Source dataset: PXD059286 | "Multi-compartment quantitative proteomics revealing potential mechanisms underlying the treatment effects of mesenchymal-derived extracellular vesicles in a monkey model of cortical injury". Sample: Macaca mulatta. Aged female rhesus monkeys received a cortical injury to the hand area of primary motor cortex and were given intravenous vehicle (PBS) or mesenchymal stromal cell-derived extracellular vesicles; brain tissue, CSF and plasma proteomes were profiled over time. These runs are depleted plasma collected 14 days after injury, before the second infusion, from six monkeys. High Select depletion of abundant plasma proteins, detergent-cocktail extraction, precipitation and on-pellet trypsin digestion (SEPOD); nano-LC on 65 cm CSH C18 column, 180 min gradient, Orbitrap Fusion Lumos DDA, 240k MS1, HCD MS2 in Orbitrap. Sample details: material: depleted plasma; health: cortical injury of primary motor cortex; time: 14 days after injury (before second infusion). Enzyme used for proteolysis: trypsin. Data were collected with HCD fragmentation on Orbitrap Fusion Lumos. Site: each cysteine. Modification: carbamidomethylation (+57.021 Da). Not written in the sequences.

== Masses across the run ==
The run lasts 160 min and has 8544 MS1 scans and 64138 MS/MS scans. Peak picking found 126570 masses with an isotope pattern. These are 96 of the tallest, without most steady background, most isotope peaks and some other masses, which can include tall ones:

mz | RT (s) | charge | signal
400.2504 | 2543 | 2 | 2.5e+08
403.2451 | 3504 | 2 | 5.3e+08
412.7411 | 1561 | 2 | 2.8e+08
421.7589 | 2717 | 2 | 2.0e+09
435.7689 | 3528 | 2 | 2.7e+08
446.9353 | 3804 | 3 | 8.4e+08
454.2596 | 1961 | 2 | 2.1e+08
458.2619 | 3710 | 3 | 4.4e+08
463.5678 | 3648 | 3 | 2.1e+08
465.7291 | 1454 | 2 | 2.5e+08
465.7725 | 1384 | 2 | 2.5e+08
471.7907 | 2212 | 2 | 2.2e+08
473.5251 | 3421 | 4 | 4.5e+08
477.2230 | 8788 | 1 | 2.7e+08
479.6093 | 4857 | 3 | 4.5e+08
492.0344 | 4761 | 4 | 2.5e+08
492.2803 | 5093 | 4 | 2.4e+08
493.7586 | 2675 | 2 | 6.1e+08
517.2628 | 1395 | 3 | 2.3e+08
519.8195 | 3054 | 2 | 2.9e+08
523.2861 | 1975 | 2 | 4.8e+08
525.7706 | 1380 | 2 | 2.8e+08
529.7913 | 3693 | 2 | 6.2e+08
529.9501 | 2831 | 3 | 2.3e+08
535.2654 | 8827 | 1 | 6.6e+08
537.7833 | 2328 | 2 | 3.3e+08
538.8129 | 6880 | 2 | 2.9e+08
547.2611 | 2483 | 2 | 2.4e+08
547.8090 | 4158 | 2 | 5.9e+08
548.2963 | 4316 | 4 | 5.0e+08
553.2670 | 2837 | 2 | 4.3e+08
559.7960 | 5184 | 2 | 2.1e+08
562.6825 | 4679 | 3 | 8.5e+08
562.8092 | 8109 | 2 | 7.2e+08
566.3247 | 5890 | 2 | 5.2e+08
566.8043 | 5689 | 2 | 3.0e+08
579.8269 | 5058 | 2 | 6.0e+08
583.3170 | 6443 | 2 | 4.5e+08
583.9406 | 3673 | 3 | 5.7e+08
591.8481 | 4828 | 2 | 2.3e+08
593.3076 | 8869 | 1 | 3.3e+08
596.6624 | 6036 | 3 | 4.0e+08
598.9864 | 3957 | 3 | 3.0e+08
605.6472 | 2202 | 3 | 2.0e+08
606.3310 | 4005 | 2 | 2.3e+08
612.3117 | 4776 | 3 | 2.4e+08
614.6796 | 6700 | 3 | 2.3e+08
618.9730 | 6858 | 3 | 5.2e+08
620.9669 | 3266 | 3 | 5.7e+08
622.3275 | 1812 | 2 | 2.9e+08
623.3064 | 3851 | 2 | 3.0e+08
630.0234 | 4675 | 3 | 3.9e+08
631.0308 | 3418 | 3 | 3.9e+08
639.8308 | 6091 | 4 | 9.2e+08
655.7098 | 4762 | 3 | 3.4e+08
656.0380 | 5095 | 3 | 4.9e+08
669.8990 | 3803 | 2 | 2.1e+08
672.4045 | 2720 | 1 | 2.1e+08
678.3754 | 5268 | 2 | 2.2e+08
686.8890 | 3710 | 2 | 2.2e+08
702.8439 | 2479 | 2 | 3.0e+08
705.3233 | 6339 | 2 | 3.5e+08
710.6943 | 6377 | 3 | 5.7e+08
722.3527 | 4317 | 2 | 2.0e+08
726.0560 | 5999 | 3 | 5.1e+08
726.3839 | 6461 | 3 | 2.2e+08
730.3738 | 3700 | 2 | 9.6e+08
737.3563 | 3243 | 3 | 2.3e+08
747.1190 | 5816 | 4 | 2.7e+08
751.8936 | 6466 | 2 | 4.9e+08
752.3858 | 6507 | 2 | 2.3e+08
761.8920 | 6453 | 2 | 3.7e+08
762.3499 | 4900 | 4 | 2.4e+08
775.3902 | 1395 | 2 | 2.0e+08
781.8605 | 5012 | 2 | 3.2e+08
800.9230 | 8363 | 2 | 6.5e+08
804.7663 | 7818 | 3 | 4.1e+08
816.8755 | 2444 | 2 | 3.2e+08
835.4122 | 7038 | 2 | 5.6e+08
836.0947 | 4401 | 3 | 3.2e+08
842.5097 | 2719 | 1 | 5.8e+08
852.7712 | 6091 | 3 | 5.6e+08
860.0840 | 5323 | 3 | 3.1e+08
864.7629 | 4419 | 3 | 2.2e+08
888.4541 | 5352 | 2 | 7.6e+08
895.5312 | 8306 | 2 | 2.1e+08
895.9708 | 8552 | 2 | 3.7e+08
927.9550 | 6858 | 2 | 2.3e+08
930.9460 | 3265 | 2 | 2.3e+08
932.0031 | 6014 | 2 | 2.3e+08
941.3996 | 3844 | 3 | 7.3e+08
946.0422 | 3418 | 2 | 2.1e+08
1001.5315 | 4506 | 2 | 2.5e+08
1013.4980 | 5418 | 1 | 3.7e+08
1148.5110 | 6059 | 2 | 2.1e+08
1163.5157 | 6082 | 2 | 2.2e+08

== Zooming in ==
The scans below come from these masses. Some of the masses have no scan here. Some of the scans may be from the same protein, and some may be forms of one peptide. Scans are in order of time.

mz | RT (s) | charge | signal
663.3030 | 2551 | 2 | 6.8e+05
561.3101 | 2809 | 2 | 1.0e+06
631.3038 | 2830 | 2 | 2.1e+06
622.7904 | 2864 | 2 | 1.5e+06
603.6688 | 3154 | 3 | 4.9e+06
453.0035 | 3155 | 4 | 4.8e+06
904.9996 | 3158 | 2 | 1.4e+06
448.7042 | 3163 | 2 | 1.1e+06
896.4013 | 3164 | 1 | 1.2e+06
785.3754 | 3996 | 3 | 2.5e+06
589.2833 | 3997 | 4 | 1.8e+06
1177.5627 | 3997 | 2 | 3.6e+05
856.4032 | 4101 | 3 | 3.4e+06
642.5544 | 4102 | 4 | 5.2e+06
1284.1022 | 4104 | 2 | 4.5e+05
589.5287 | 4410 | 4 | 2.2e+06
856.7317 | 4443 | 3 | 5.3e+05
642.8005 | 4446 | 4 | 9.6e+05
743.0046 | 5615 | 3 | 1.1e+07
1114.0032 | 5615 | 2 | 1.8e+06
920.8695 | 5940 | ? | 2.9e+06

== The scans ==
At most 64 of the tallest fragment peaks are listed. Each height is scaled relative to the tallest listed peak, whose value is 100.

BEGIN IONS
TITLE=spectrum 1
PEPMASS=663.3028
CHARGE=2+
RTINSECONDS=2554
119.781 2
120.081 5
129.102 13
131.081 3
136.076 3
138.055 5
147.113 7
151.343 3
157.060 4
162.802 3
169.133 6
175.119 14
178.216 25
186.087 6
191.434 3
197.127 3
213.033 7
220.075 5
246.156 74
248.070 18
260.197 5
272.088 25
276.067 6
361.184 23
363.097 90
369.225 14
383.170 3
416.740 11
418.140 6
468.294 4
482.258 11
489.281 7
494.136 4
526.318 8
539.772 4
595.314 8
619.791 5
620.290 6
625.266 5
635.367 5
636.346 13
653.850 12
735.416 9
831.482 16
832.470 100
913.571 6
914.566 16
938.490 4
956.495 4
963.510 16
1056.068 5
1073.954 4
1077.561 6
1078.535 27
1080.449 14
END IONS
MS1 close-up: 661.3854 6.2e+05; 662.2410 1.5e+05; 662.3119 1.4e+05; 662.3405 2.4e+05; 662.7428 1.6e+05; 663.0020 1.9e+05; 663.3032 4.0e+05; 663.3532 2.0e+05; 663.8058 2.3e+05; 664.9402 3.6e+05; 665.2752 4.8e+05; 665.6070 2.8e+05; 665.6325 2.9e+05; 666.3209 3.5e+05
Fragment assignments: 175.12 (y1 +R), 246.16 (y2 +A), 361.18 (y3 +N[+0.9840]), 489.28 (y4 +K), 636.35 (y5 +F), 735.42 (y6 +V), 832.47 (y7 +P), 416.74 (y7 2+), 963.51 (y8 +M), 482.26 (y8 2+), 1078.54 (y9 +D), 539.77 (y9 2+), 619.79 (y10 2+ +C), 248.07 (b2 +SC), 363.10 (b3 +D), 494.14 (b4 +M), 1080.45 (b9), 220.08 (a2), 169.13 (int PV-CO), 197.13 (int PV), 276.07 (int CD), 120.08 (F immonium), 620.29 (y10 2+ isotope)
Call: SCDMPVFKN[+0.9840]AR (0.99)
Source protein: Complement factor H (CFH, H9H3P6)

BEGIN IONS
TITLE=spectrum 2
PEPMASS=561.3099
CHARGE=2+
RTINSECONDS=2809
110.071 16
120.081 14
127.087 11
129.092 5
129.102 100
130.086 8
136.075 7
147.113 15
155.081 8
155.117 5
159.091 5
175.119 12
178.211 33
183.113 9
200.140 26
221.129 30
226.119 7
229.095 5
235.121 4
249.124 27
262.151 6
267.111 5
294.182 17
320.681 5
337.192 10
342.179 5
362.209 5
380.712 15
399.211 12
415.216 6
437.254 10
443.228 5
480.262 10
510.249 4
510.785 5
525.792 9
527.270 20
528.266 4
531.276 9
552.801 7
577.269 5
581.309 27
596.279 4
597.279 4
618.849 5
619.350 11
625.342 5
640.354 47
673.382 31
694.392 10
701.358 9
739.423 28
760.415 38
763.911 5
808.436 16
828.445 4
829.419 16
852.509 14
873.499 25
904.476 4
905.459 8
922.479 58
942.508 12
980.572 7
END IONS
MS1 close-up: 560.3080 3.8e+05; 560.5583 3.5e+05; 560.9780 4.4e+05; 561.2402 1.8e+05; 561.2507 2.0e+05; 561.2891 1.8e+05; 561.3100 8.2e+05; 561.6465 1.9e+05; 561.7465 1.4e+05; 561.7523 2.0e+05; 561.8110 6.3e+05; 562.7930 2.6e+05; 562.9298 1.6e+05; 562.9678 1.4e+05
Fragment assignments: 147.11 (y1 +K), 294.18 (y2 +F), 480.26 (y3 +W), 581.31 (y4 +T), 694.39 (y5 +I), 808.44 (y6 +N), 922.48 (y7 +N), 525.79 (y8 2+ +K), 200.14 (b2 +AK), 828.45 (b7), 129.10 (y1-H2O), 130.09 (y1-NH3), 904.48 (y7-H2O), 905.46 (y7-NH3), 183.11 (b2-NH3), 262.15 (b5-H2O 2+), 552.80 (precursor-NH3 2+), 342.18 (int NNI), 443.23 (int NNIT), 120.08 (F immonium), 159.09 (W immonium)
Call: AKNNITWFK (0.99)
Source protein: Complement factor H (CFH, H9H3P6)

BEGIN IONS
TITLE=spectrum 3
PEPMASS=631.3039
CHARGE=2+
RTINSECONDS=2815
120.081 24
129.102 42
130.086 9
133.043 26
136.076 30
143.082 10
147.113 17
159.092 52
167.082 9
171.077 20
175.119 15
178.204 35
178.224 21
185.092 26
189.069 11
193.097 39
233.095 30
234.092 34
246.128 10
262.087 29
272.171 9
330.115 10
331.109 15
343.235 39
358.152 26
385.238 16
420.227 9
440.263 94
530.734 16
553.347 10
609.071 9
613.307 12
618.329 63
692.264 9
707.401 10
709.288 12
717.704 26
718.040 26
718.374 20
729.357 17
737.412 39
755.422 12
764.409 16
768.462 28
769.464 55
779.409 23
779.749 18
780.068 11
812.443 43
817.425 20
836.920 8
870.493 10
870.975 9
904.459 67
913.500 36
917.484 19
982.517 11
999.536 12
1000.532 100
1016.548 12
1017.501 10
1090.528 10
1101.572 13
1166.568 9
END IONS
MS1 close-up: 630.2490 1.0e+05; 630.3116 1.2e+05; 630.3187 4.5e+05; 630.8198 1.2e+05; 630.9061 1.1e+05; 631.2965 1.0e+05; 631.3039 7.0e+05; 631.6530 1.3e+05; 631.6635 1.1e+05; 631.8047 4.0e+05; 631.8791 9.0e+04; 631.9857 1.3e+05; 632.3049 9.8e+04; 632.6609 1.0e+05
Fragment assignments: 147.11 (y1 +K), 420.23 (y3 +CI), 618.33 (y5 +PT), 817.43 (y7 +AQ), 904.46 (y8 +S), 1090.53 (y9 +W), 358.15 (b3 +NGW), 129.10 (y1-H2O), 130.09 (y1-NH3), 729.36 (y6-NH3), 133.04 (C(cam) immonium), 159.09 (W immonium)
Call: NGWSAQPTCIK (0.99)
Source protein: Complement factor H (CFH, H9H3P6)

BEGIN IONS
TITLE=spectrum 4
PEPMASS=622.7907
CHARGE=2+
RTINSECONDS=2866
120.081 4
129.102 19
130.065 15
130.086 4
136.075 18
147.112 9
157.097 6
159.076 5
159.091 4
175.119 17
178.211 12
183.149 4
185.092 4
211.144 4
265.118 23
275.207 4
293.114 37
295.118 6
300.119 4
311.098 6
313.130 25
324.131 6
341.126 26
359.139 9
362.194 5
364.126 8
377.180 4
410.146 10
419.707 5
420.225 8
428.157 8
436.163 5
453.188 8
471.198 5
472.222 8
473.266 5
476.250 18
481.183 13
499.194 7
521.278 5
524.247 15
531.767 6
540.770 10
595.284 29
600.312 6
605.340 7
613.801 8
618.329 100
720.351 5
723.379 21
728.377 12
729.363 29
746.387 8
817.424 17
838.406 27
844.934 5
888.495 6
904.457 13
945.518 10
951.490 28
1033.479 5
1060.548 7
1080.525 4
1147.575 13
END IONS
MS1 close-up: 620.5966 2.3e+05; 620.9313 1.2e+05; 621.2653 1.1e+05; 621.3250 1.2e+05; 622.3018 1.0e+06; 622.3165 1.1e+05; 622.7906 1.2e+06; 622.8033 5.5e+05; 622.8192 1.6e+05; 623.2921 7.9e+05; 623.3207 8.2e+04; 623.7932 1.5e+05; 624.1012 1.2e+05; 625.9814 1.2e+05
Against scan 3, this peptide measures about 17.03 Da lighter. Shared peaks include scan 3's y1, y3, y5, y7 and y8. Moved by the same mass: scan 3's b3 to 341.13.
Fragment assignments: 147.11 (y1 +K), 420.23 (y3 +CI), 521.28 (y4 +T), 618.33 (y5 +P), 746.39 (y6 +Q), 817.42 (y7 +A), 904.46 (y8 +S), 341.13 (b3 +N[-17.0265]GW), 428.16 (b4 +S), 499.19 (b5 +A), 129.10 (y1-H2O), 130.09 (y1-NH3), 600.31 (y5-H2O), 728.38 (y6-H2O), 729.36 (y6-NH3), 410.15 (b4-H2O), 481.18 (b5-H2O), 313.13 (a3), 471.20 (a5), 159.08 (int SA), 359.14 (int PTC), 472.22 (int PTCI), 159.09 (W immonium)
Call: N[-17.0265]GWSAQPTCIK (0.70)
Source protein: Complement factor H (CFH, H9H3P6), if the peptide is right

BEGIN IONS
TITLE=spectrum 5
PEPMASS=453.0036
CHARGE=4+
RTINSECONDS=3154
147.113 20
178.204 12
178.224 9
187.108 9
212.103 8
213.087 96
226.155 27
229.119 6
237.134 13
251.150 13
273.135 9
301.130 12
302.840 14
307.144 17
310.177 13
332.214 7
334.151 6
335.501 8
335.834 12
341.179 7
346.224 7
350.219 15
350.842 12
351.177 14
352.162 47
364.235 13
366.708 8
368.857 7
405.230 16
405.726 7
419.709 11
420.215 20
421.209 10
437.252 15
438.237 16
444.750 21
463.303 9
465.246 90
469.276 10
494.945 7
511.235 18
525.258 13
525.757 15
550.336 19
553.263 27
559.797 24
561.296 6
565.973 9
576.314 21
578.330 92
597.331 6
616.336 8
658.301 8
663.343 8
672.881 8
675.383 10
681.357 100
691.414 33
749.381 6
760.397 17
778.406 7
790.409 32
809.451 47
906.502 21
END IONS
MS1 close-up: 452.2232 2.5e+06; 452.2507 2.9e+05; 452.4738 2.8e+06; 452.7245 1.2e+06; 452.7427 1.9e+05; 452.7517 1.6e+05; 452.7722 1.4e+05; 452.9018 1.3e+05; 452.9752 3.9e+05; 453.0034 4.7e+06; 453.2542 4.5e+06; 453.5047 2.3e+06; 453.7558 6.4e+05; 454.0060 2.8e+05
Fragment assignments: 147.11 (y1 +K), 310.18 (y2 +Y), 438.24 (y3 +Q), 553.26 (y4 +D), 681.36 (y5 +K), 341.18 (y5 2+), 809.45 (y6 +K), 405.23 (y6 2+), 906.50 (y7 +P), 302.84 (y7 3+), 559.80 (y9 2+ +PD), 616.34 (y10 2+ +L), 672.88 (y11 2+ +L), 565.97 (y14 3+ +DVH), 229.12 (b2 +ID), 465.25 (b4 +VH), 578.33 (b5 +L), 691.41 (b6 +L), 421.21 (y3-NH3), 663.34 (y5-H2O), 444.75 (y7-H2O 2+), 437.25 (a4), 550.34 (a5), 213.09 (int PD), 226.16 (int PK), 237.13 (int VH), 251.15 (int HL), 350.22 (int VHL), 352.16 (int DVH), 364.24 (int HLL), 463.30 (int VHLL), 469.28 (int DPKK), 597.33 (int PKKDQ), 760.40 (int PKKDQY)
Call: IDVHLLPDPKKDQYK (0.99)
Source protein: Complement factor H (CFH, H9H3P6)

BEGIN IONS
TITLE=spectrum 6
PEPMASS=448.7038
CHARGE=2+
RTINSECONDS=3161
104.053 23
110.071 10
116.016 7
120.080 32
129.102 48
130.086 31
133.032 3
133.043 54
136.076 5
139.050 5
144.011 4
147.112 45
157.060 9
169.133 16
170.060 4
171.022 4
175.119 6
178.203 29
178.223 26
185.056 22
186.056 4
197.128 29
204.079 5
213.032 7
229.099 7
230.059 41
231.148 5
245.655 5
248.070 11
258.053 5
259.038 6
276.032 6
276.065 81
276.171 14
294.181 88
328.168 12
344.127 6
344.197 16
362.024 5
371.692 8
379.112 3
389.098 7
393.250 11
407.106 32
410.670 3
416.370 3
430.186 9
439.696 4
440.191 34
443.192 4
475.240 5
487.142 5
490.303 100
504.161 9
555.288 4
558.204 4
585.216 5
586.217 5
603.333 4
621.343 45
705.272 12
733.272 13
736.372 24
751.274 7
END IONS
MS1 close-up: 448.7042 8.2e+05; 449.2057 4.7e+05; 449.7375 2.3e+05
Fragment assignments: 147.11 (y1 +K), 294.18 (y2 +F), 393.25 (y3 +V), 490.30 (y4 +P), 245.66 (y4 2+), 621.34 (y5 +M), 736.37 (y6 +D), 276.07 (b2 +CD), 407.11 (b3 +M), 504.16 (b4 +P), 129.10 (y1-H2O), 130.09 (y1-NH3), 276.17 (y2-H2O), 258.05 (b2-H2O), 389.10 (b3-H2O), 585.22 (b5-H2O), 133.04 (a1), 248.07 (a2), 379.11 (a3), 439.70 (precursor-H2O 2+), 440.19 (precursor-NH3 2+), 169.13 (int PV-CO), 197.13 (int PV), 229.10 (int MP), 328.17 (int MPV), 344.13 (int DMP), 344.20 (int PVF), 475.24 (int MPVF), 104.05 (M immonium), 120.08 (F immonium)
Call: CDMPVFK (0.99)
Source protein: Complement factor H (CFH, H9H3P6)

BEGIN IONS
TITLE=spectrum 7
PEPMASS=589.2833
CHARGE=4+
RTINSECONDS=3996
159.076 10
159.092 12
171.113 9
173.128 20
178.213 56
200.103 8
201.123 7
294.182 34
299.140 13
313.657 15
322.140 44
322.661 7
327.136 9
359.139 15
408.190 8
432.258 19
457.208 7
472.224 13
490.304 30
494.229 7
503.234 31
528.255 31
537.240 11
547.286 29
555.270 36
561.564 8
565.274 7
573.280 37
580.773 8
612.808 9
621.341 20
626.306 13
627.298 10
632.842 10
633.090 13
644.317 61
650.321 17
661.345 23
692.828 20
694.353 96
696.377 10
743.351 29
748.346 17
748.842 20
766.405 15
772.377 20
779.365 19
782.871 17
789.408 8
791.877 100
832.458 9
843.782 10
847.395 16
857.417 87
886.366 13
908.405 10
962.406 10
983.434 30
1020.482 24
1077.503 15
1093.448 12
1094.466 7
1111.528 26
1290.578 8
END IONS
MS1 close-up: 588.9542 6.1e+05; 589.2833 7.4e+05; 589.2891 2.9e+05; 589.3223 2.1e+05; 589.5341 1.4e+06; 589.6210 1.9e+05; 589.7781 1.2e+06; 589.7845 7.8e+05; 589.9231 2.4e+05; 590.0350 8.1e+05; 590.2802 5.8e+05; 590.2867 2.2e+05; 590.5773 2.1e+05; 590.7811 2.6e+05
Against scan 6, this peptide measures about 1457.71 Da heavier. Shared peaks include scan 6's y2, y4 and y5.
Fragment assignments: 294.18 (y2 +FK), 490.30 (y4 +PV), 621.34 (y5 +M), 983.43 (y8 +SCD), 1111.53 (y9 +K), 612.81 (y10 2+ +I), 692.83 (y11 2+ +C), 743.35 (y12 2+ +T), 791.88 (y13 2+ +P), 528.26 (y13 3+), 573.28 (b5), 644.32 (b6 +A), 322.66 (b6 2+), 772.38 (b7 +Q), 782.87 (y13-H2O 2+), 847.40 (y14-NH3 2+), 555.27 (b5-H2O), 626.31 (b6-H2O), 313.66 (b6-H2O 2+), 200.10 (int AQ), 359.14 (int PTC), 472.22 (int PTCI), 159.09 (W immonium)
Call: KNGWSAQPTCIKSCDMPVFK (0.99)
Source protein: Complement factor H (CFH, H9H3P6)
Apparently also in the isolation window: TGYYFDGISR, 2+, precursor 589.78. Ions: 159.08 (b2), 322.14 (b3), 432.26 (y4), 547.29 (y5), 694.35 (y6), 857.42 (y7), 1020.48 (y8), 1077.50 (y9)

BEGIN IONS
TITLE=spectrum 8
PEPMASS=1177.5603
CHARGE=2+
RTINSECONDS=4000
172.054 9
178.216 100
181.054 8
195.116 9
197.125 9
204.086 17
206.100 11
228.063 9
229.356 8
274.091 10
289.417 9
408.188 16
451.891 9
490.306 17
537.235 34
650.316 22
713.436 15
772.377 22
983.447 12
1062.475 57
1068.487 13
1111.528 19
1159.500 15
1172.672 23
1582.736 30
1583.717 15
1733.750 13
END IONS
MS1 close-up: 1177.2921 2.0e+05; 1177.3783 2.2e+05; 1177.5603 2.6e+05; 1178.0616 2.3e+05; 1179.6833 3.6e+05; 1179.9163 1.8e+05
Same neutral mass as scan 7, in a different charge state and at about the same time. The peaks in common include scan 7's b7, y4, y8 and y9.
Fragment assignments: 490.31 (y4), 983.45 (y8), 1111.53 (y9 +K), 1582.74 (y13), 772.38 (b7), 1733.75 (b15)
Call: KNGWSAQPTCIKSCDMPVFK (0.90)
Source protein: Complement factor H (CFH, H9H3P6)

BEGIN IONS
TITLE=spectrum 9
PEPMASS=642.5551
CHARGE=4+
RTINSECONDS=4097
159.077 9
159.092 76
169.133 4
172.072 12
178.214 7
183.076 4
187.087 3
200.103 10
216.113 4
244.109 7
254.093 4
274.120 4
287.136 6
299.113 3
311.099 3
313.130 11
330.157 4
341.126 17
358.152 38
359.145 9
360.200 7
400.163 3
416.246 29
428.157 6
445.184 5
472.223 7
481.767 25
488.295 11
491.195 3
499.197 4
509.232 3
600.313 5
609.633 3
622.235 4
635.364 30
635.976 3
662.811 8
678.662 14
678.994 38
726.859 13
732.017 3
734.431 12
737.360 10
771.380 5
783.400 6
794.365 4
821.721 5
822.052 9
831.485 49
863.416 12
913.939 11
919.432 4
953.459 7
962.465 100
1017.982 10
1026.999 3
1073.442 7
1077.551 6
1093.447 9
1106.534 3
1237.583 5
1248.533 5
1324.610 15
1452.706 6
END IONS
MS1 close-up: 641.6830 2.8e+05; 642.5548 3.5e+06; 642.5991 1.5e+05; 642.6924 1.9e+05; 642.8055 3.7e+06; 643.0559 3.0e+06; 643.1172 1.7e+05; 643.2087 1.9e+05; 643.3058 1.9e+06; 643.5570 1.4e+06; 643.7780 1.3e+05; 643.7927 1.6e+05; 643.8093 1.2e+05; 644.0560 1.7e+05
Fragment assignments: 360.20 (y3 +NAR), 488.30 (y4 +K), 635.36 (y5 +F), 734.43 (y6 +V), 831.49 (y7 +P), 416.25 (y7 2+), 481.77 (y8 2+ +M), 1077.55 (y9 +D), 1237.58 (y10 +C), 1324.61 (y11 +S), 662.81 (y11 2+), 1452.71 (y12 +K), 726.86 (y12 2+), 783.40 (y13 2+ +I), 863.42 (y14 2+ +C), 913.94 (y15 2+ +T), 609.63 (y15 3+), 962.47 (y16 2+ +P), 737.36 (y19 3+ +SAQ), 172.07 (b2 +NG), 358.15 (b3 +W), 445.18 (b4 +S), 953.46 (y16-H2O 2+), 1017.98 (y17-NH3 2+), 341.13 (b3-NH3), 428.16 (b4-NH3), 499.20 (b5-NH3), 330.16 (a3), 159.08 (int SA), 200.10 (int AQ), 216.11 (int GW-CO), 244.11 (int GW), 274.12 (int WS), 287.14 (int SAQ), 472.22 (int PTCI), 491.20 (int KSCD), 159.09 (W immonium)
Call: NGWSAQPTCIKSCDMPVFKNAR (0.99)
Source protein: Complement factor H (CFH, H9H3P6)

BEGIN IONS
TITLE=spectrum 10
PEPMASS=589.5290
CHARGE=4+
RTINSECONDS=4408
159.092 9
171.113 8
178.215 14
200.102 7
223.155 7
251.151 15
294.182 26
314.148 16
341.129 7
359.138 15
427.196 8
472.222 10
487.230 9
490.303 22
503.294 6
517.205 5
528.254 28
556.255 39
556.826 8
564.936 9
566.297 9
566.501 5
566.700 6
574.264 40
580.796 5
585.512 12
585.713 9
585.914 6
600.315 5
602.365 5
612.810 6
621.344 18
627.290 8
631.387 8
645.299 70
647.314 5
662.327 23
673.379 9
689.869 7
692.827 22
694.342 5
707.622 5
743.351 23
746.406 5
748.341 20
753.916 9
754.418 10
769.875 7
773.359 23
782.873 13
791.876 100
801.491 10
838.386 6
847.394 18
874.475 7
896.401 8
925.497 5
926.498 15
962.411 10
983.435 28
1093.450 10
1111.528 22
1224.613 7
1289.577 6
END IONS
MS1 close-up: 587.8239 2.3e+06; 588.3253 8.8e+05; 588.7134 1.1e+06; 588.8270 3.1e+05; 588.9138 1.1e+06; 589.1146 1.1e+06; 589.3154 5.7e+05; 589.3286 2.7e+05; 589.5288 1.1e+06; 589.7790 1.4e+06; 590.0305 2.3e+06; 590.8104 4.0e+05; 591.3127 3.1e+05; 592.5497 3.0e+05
Compared with scan 8, the neutral mass is about 0.98 Da heavier. The peaks in common include that scan's y4, y8 and y9. Moved by the same mass: that scan's b7 to 773.36.
Fragment assignments: 294.18 (y2 +FK), 490.30 (y4 +PV), 621.34 (y5 +M), 896.40 (y7 +CD), 983.44 (y8 +S), 1111.53 (y9 +K), 1224.61 (y10 +I), 612.81 (y10 2+), 692.83 (y11 2+ +C), 743.35 (y12 2+ +T), 791.88 (y13 2+ +P), 528.25 (y13 3+), 487.23 (b4), 574.26 (b5 +S), 645.30 (b6 +A), 773.36 (b7 +Q), 782.87 (y13-H2O 2+), 847.39 (y14-NH3 2+), 556.26 (b5-H2O), 627.29 (b6-H2O), 314.15 (b6-H2O 2+), 427.20 (b8-NH3 2+), 200.10 (int AQ), 359.14 (int N[+0.9840]GW), 472.22 (int PTCI), 600.32 (int PTCIK), 159.09 (W immonium)
Call: KN[+0.9840]GWSAQPTCIKSCDMPVFK (0.95)
Source protein: Complement factor H (CFH, H9H3P6)

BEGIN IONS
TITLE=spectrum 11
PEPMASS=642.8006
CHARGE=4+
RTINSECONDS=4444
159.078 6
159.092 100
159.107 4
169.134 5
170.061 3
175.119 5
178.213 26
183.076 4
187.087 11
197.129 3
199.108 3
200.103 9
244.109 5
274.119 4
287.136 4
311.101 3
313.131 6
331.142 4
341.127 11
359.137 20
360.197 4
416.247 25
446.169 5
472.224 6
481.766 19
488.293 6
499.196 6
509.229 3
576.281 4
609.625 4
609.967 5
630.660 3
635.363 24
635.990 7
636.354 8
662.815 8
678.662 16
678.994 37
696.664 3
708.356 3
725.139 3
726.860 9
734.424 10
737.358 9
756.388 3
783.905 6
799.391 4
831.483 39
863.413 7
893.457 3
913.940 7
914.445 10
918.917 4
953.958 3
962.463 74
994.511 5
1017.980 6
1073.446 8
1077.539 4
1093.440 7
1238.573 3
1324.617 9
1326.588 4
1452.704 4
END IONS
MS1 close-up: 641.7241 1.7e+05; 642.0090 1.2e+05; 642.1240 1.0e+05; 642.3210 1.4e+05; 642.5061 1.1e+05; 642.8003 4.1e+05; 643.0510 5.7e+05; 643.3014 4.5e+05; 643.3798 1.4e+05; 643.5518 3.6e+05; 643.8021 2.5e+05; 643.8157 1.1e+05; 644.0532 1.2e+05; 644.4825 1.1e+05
Compared with scan 9, the neutral mass is about 0.98 Da heavier. Shared peaks include that scan's y11 2+, y12, y12 2+, y14 2+, y15 2+, y15 3+, y16 2+ and y19 3+. Shifted by that mass: scan 9's b3 to 359.14, b4 to 446.17.
Fragment assignments: 175.12 (y1 +R), 360.20 (y3 +NA), 488.29 (y4 +K), 635.36 (y5 +F), 734.42 (y6 +V), 831.48 (y7 +P), 416.25 (y7 2+), 481.77 (y8 2+ +M), 1077.54 (y9 +D), 1324.62 (y11 +SC), 662.82 (y11 2+), 1452.70 (y12 +K), 726.86 (y12 2+), 863.41 (y14 2+ +CI), 913.94 (y15 2+ +T), 609.63 (y15 3+), 962.46 (y16 2+ +P), 708.36 (y18 3+ +AQ), 737.36 (y19 3+ +S), 799.39 (y20 3+ +W), 359.14 (b3 +N[+0.9840]GW), 446.17 (b4 +S), 953.96 (y16-NH3 2+), 1017.98 (y17-NH3 2+), 341.13 (b3-H2O), 499.20 (b5-H2O), 331.14 (a3), 159.08 (int SA), 169.13 (int PV-CO), 197.13 (int PV), 199.11 (int PT), 200.10 (int AQ), 244.11 (int GW), 274.12 (int WS), 287.14 (int SAQ), 472.22 (int PTCI), 159.09 (W immonium), 914.45 (y15 2+ isotope)
Call: N[+0.9840]GWSAQPTCIKSCDMPVFKNAR (0.95)
Source protein: Complement factor H (CFH, H9H3P6)

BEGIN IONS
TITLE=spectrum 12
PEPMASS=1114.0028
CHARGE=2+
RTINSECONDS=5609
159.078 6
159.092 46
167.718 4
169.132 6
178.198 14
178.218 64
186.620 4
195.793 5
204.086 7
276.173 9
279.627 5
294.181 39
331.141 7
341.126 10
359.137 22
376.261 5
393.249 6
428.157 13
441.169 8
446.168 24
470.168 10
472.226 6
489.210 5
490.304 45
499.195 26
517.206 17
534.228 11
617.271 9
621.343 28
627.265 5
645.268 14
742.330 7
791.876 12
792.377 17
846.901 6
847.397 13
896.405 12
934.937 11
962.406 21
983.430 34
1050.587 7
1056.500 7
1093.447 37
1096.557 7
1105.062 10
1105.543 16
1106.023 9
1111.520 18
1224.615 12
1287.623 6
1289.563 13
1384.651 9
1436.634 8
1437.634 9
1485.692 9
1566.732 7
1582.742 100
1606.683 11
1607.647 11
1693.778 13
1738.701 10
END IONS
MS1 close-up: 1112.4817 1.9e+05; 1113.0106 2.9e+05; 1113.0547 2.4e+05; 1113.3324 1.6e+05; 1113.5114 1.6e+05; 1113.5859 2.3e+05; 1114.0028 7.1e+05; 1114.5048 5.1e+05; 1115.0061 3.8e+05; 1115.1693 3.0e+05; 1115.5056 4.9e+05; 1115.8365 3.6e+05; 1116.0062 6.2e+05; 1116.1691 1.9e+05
Relative to scan 10, the neutral mass is about 128.10 Da lighter. The peaks in common include scan 10's y2, y4, y5, y7, y8, y9, y10 and y13 2+. Shifted by that mass: scan 10's b4 to 359.14 (b3 here), b5 to 446.17 (b4 here), b6 to 517.21 (b5 here), b7 to 645.27 (b6 here).
Fragment assignments: 294.18 (y2 +FK), 393.25 (y3 +V), 490.30 (y4 +P), 621.34 (y5 +M), 896.41 (y7 +CD), 983.43 (y8 +S), 1111.52 (y9 +K), 1224.62 (y10 +I), 1384.65 (y11 +C), 1485.69 (y12 +T), 1582.74 (y13 +P), 791.88 (y13 2+), 934.94 (y16 2+ +SAQ), 1056.50 (y18 2+ +GW), 359.14 (b3 +N[+0.9840]GW), 446.17 (b4 +S), 517.21 (b5 +A), 645.27 (b6 +Q), 1606.68 (b14), 276.17 (y2-H2O), 1693.78 (y14-NH3), 846.90 (y14-H2O 2+), 847.40 (y14-NH3 2+), 341.13 (b3-H2O), 428.16 (b4-H2O), 499.20 (b5-H2O), 331.14 (a3), 489.21 (a5), 617.27 (a6), 159.08 (int SA), 472.23 (int PTCI), 159.09 (W immonium), 792.38 (y13 2+ isotope)
Call: N[+0.9840]GWSAQPTCIKSCDMPVFK (0.99)
Source protein: Complement factor H (CFH, H9H3P6)

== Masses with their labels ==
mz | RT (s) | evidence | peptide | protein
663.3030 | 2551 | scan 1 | SCDMPVFKN[+0.9840]AR | CFH
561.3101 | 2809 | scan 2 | AKNNITWFK | CFH
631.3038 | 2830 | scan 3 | NGWSAQPTCIK | CFH
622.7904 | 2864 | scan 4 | N[-17.0265]GWSAQPTCIK (uncertain) | CFH, if the peptide is right
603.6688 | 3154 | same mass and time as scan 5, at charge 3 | IDVHLLPDPKKDQYK | CFH
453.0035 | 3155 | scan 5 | IDVHLLPDPKKDQYK | CFH
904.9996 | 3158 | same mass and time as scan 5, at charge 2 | IDVHLLPDPKKDQYK | CFH
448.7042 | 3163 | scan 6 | CDMPVFK | CFH
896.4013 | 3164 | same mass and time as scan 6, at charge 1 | CDMPVFK | CFH
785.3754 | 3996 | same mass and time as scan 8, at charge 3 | KNGWSAQPTCIKSCDMPVFK | CFH
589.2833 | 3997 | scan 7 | KNGWSAQPTCIKSCDMPVFK | CFH
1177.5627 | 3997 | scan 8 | KNGWSAQPTCIKSCDMPVFK | CFH
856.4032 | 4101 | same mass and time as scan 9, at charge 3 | NGWSAQPTCIKSCDMPVFKNAR | CFH
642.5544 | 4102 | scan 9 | NGWSAQPTCIKSCDMPVFKNAR | CFH
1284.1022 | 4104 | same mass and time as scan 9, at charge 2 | NGWSAQPTCIKSCDMPVFKNAR | CFH
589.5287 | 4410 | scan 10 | KN[+0.9840]GWSAQPTCIKSCDMPVFK | CFH
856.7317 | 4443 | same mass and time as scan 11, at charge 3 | N[+0.9840]GWSAQPTCIKSCDMPVFKNAR | CFH
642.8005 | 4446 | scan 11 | N[+0.9840]GWSAQPTCIKSCDMPVFKNAR | CFH
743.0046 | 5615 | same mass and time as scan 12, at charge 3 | N[+0.9840]GWSAQPTCIKSCDMPVFK | CFH
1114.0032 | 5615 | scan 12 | N[+0.9840]GWSAQPTCIKSCDMPVFK | CFH
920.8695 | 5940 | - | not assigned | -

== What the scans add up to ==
- Scans 1, 2, 3, 5, 6, 7, 8, 9, 10, 11 and 12: 8 peptides of Complement factor H (CFH, H9H3P6). These scans cover residues 496-527 and 574-588 of its 1235 residues. Scan 4 may belong here too.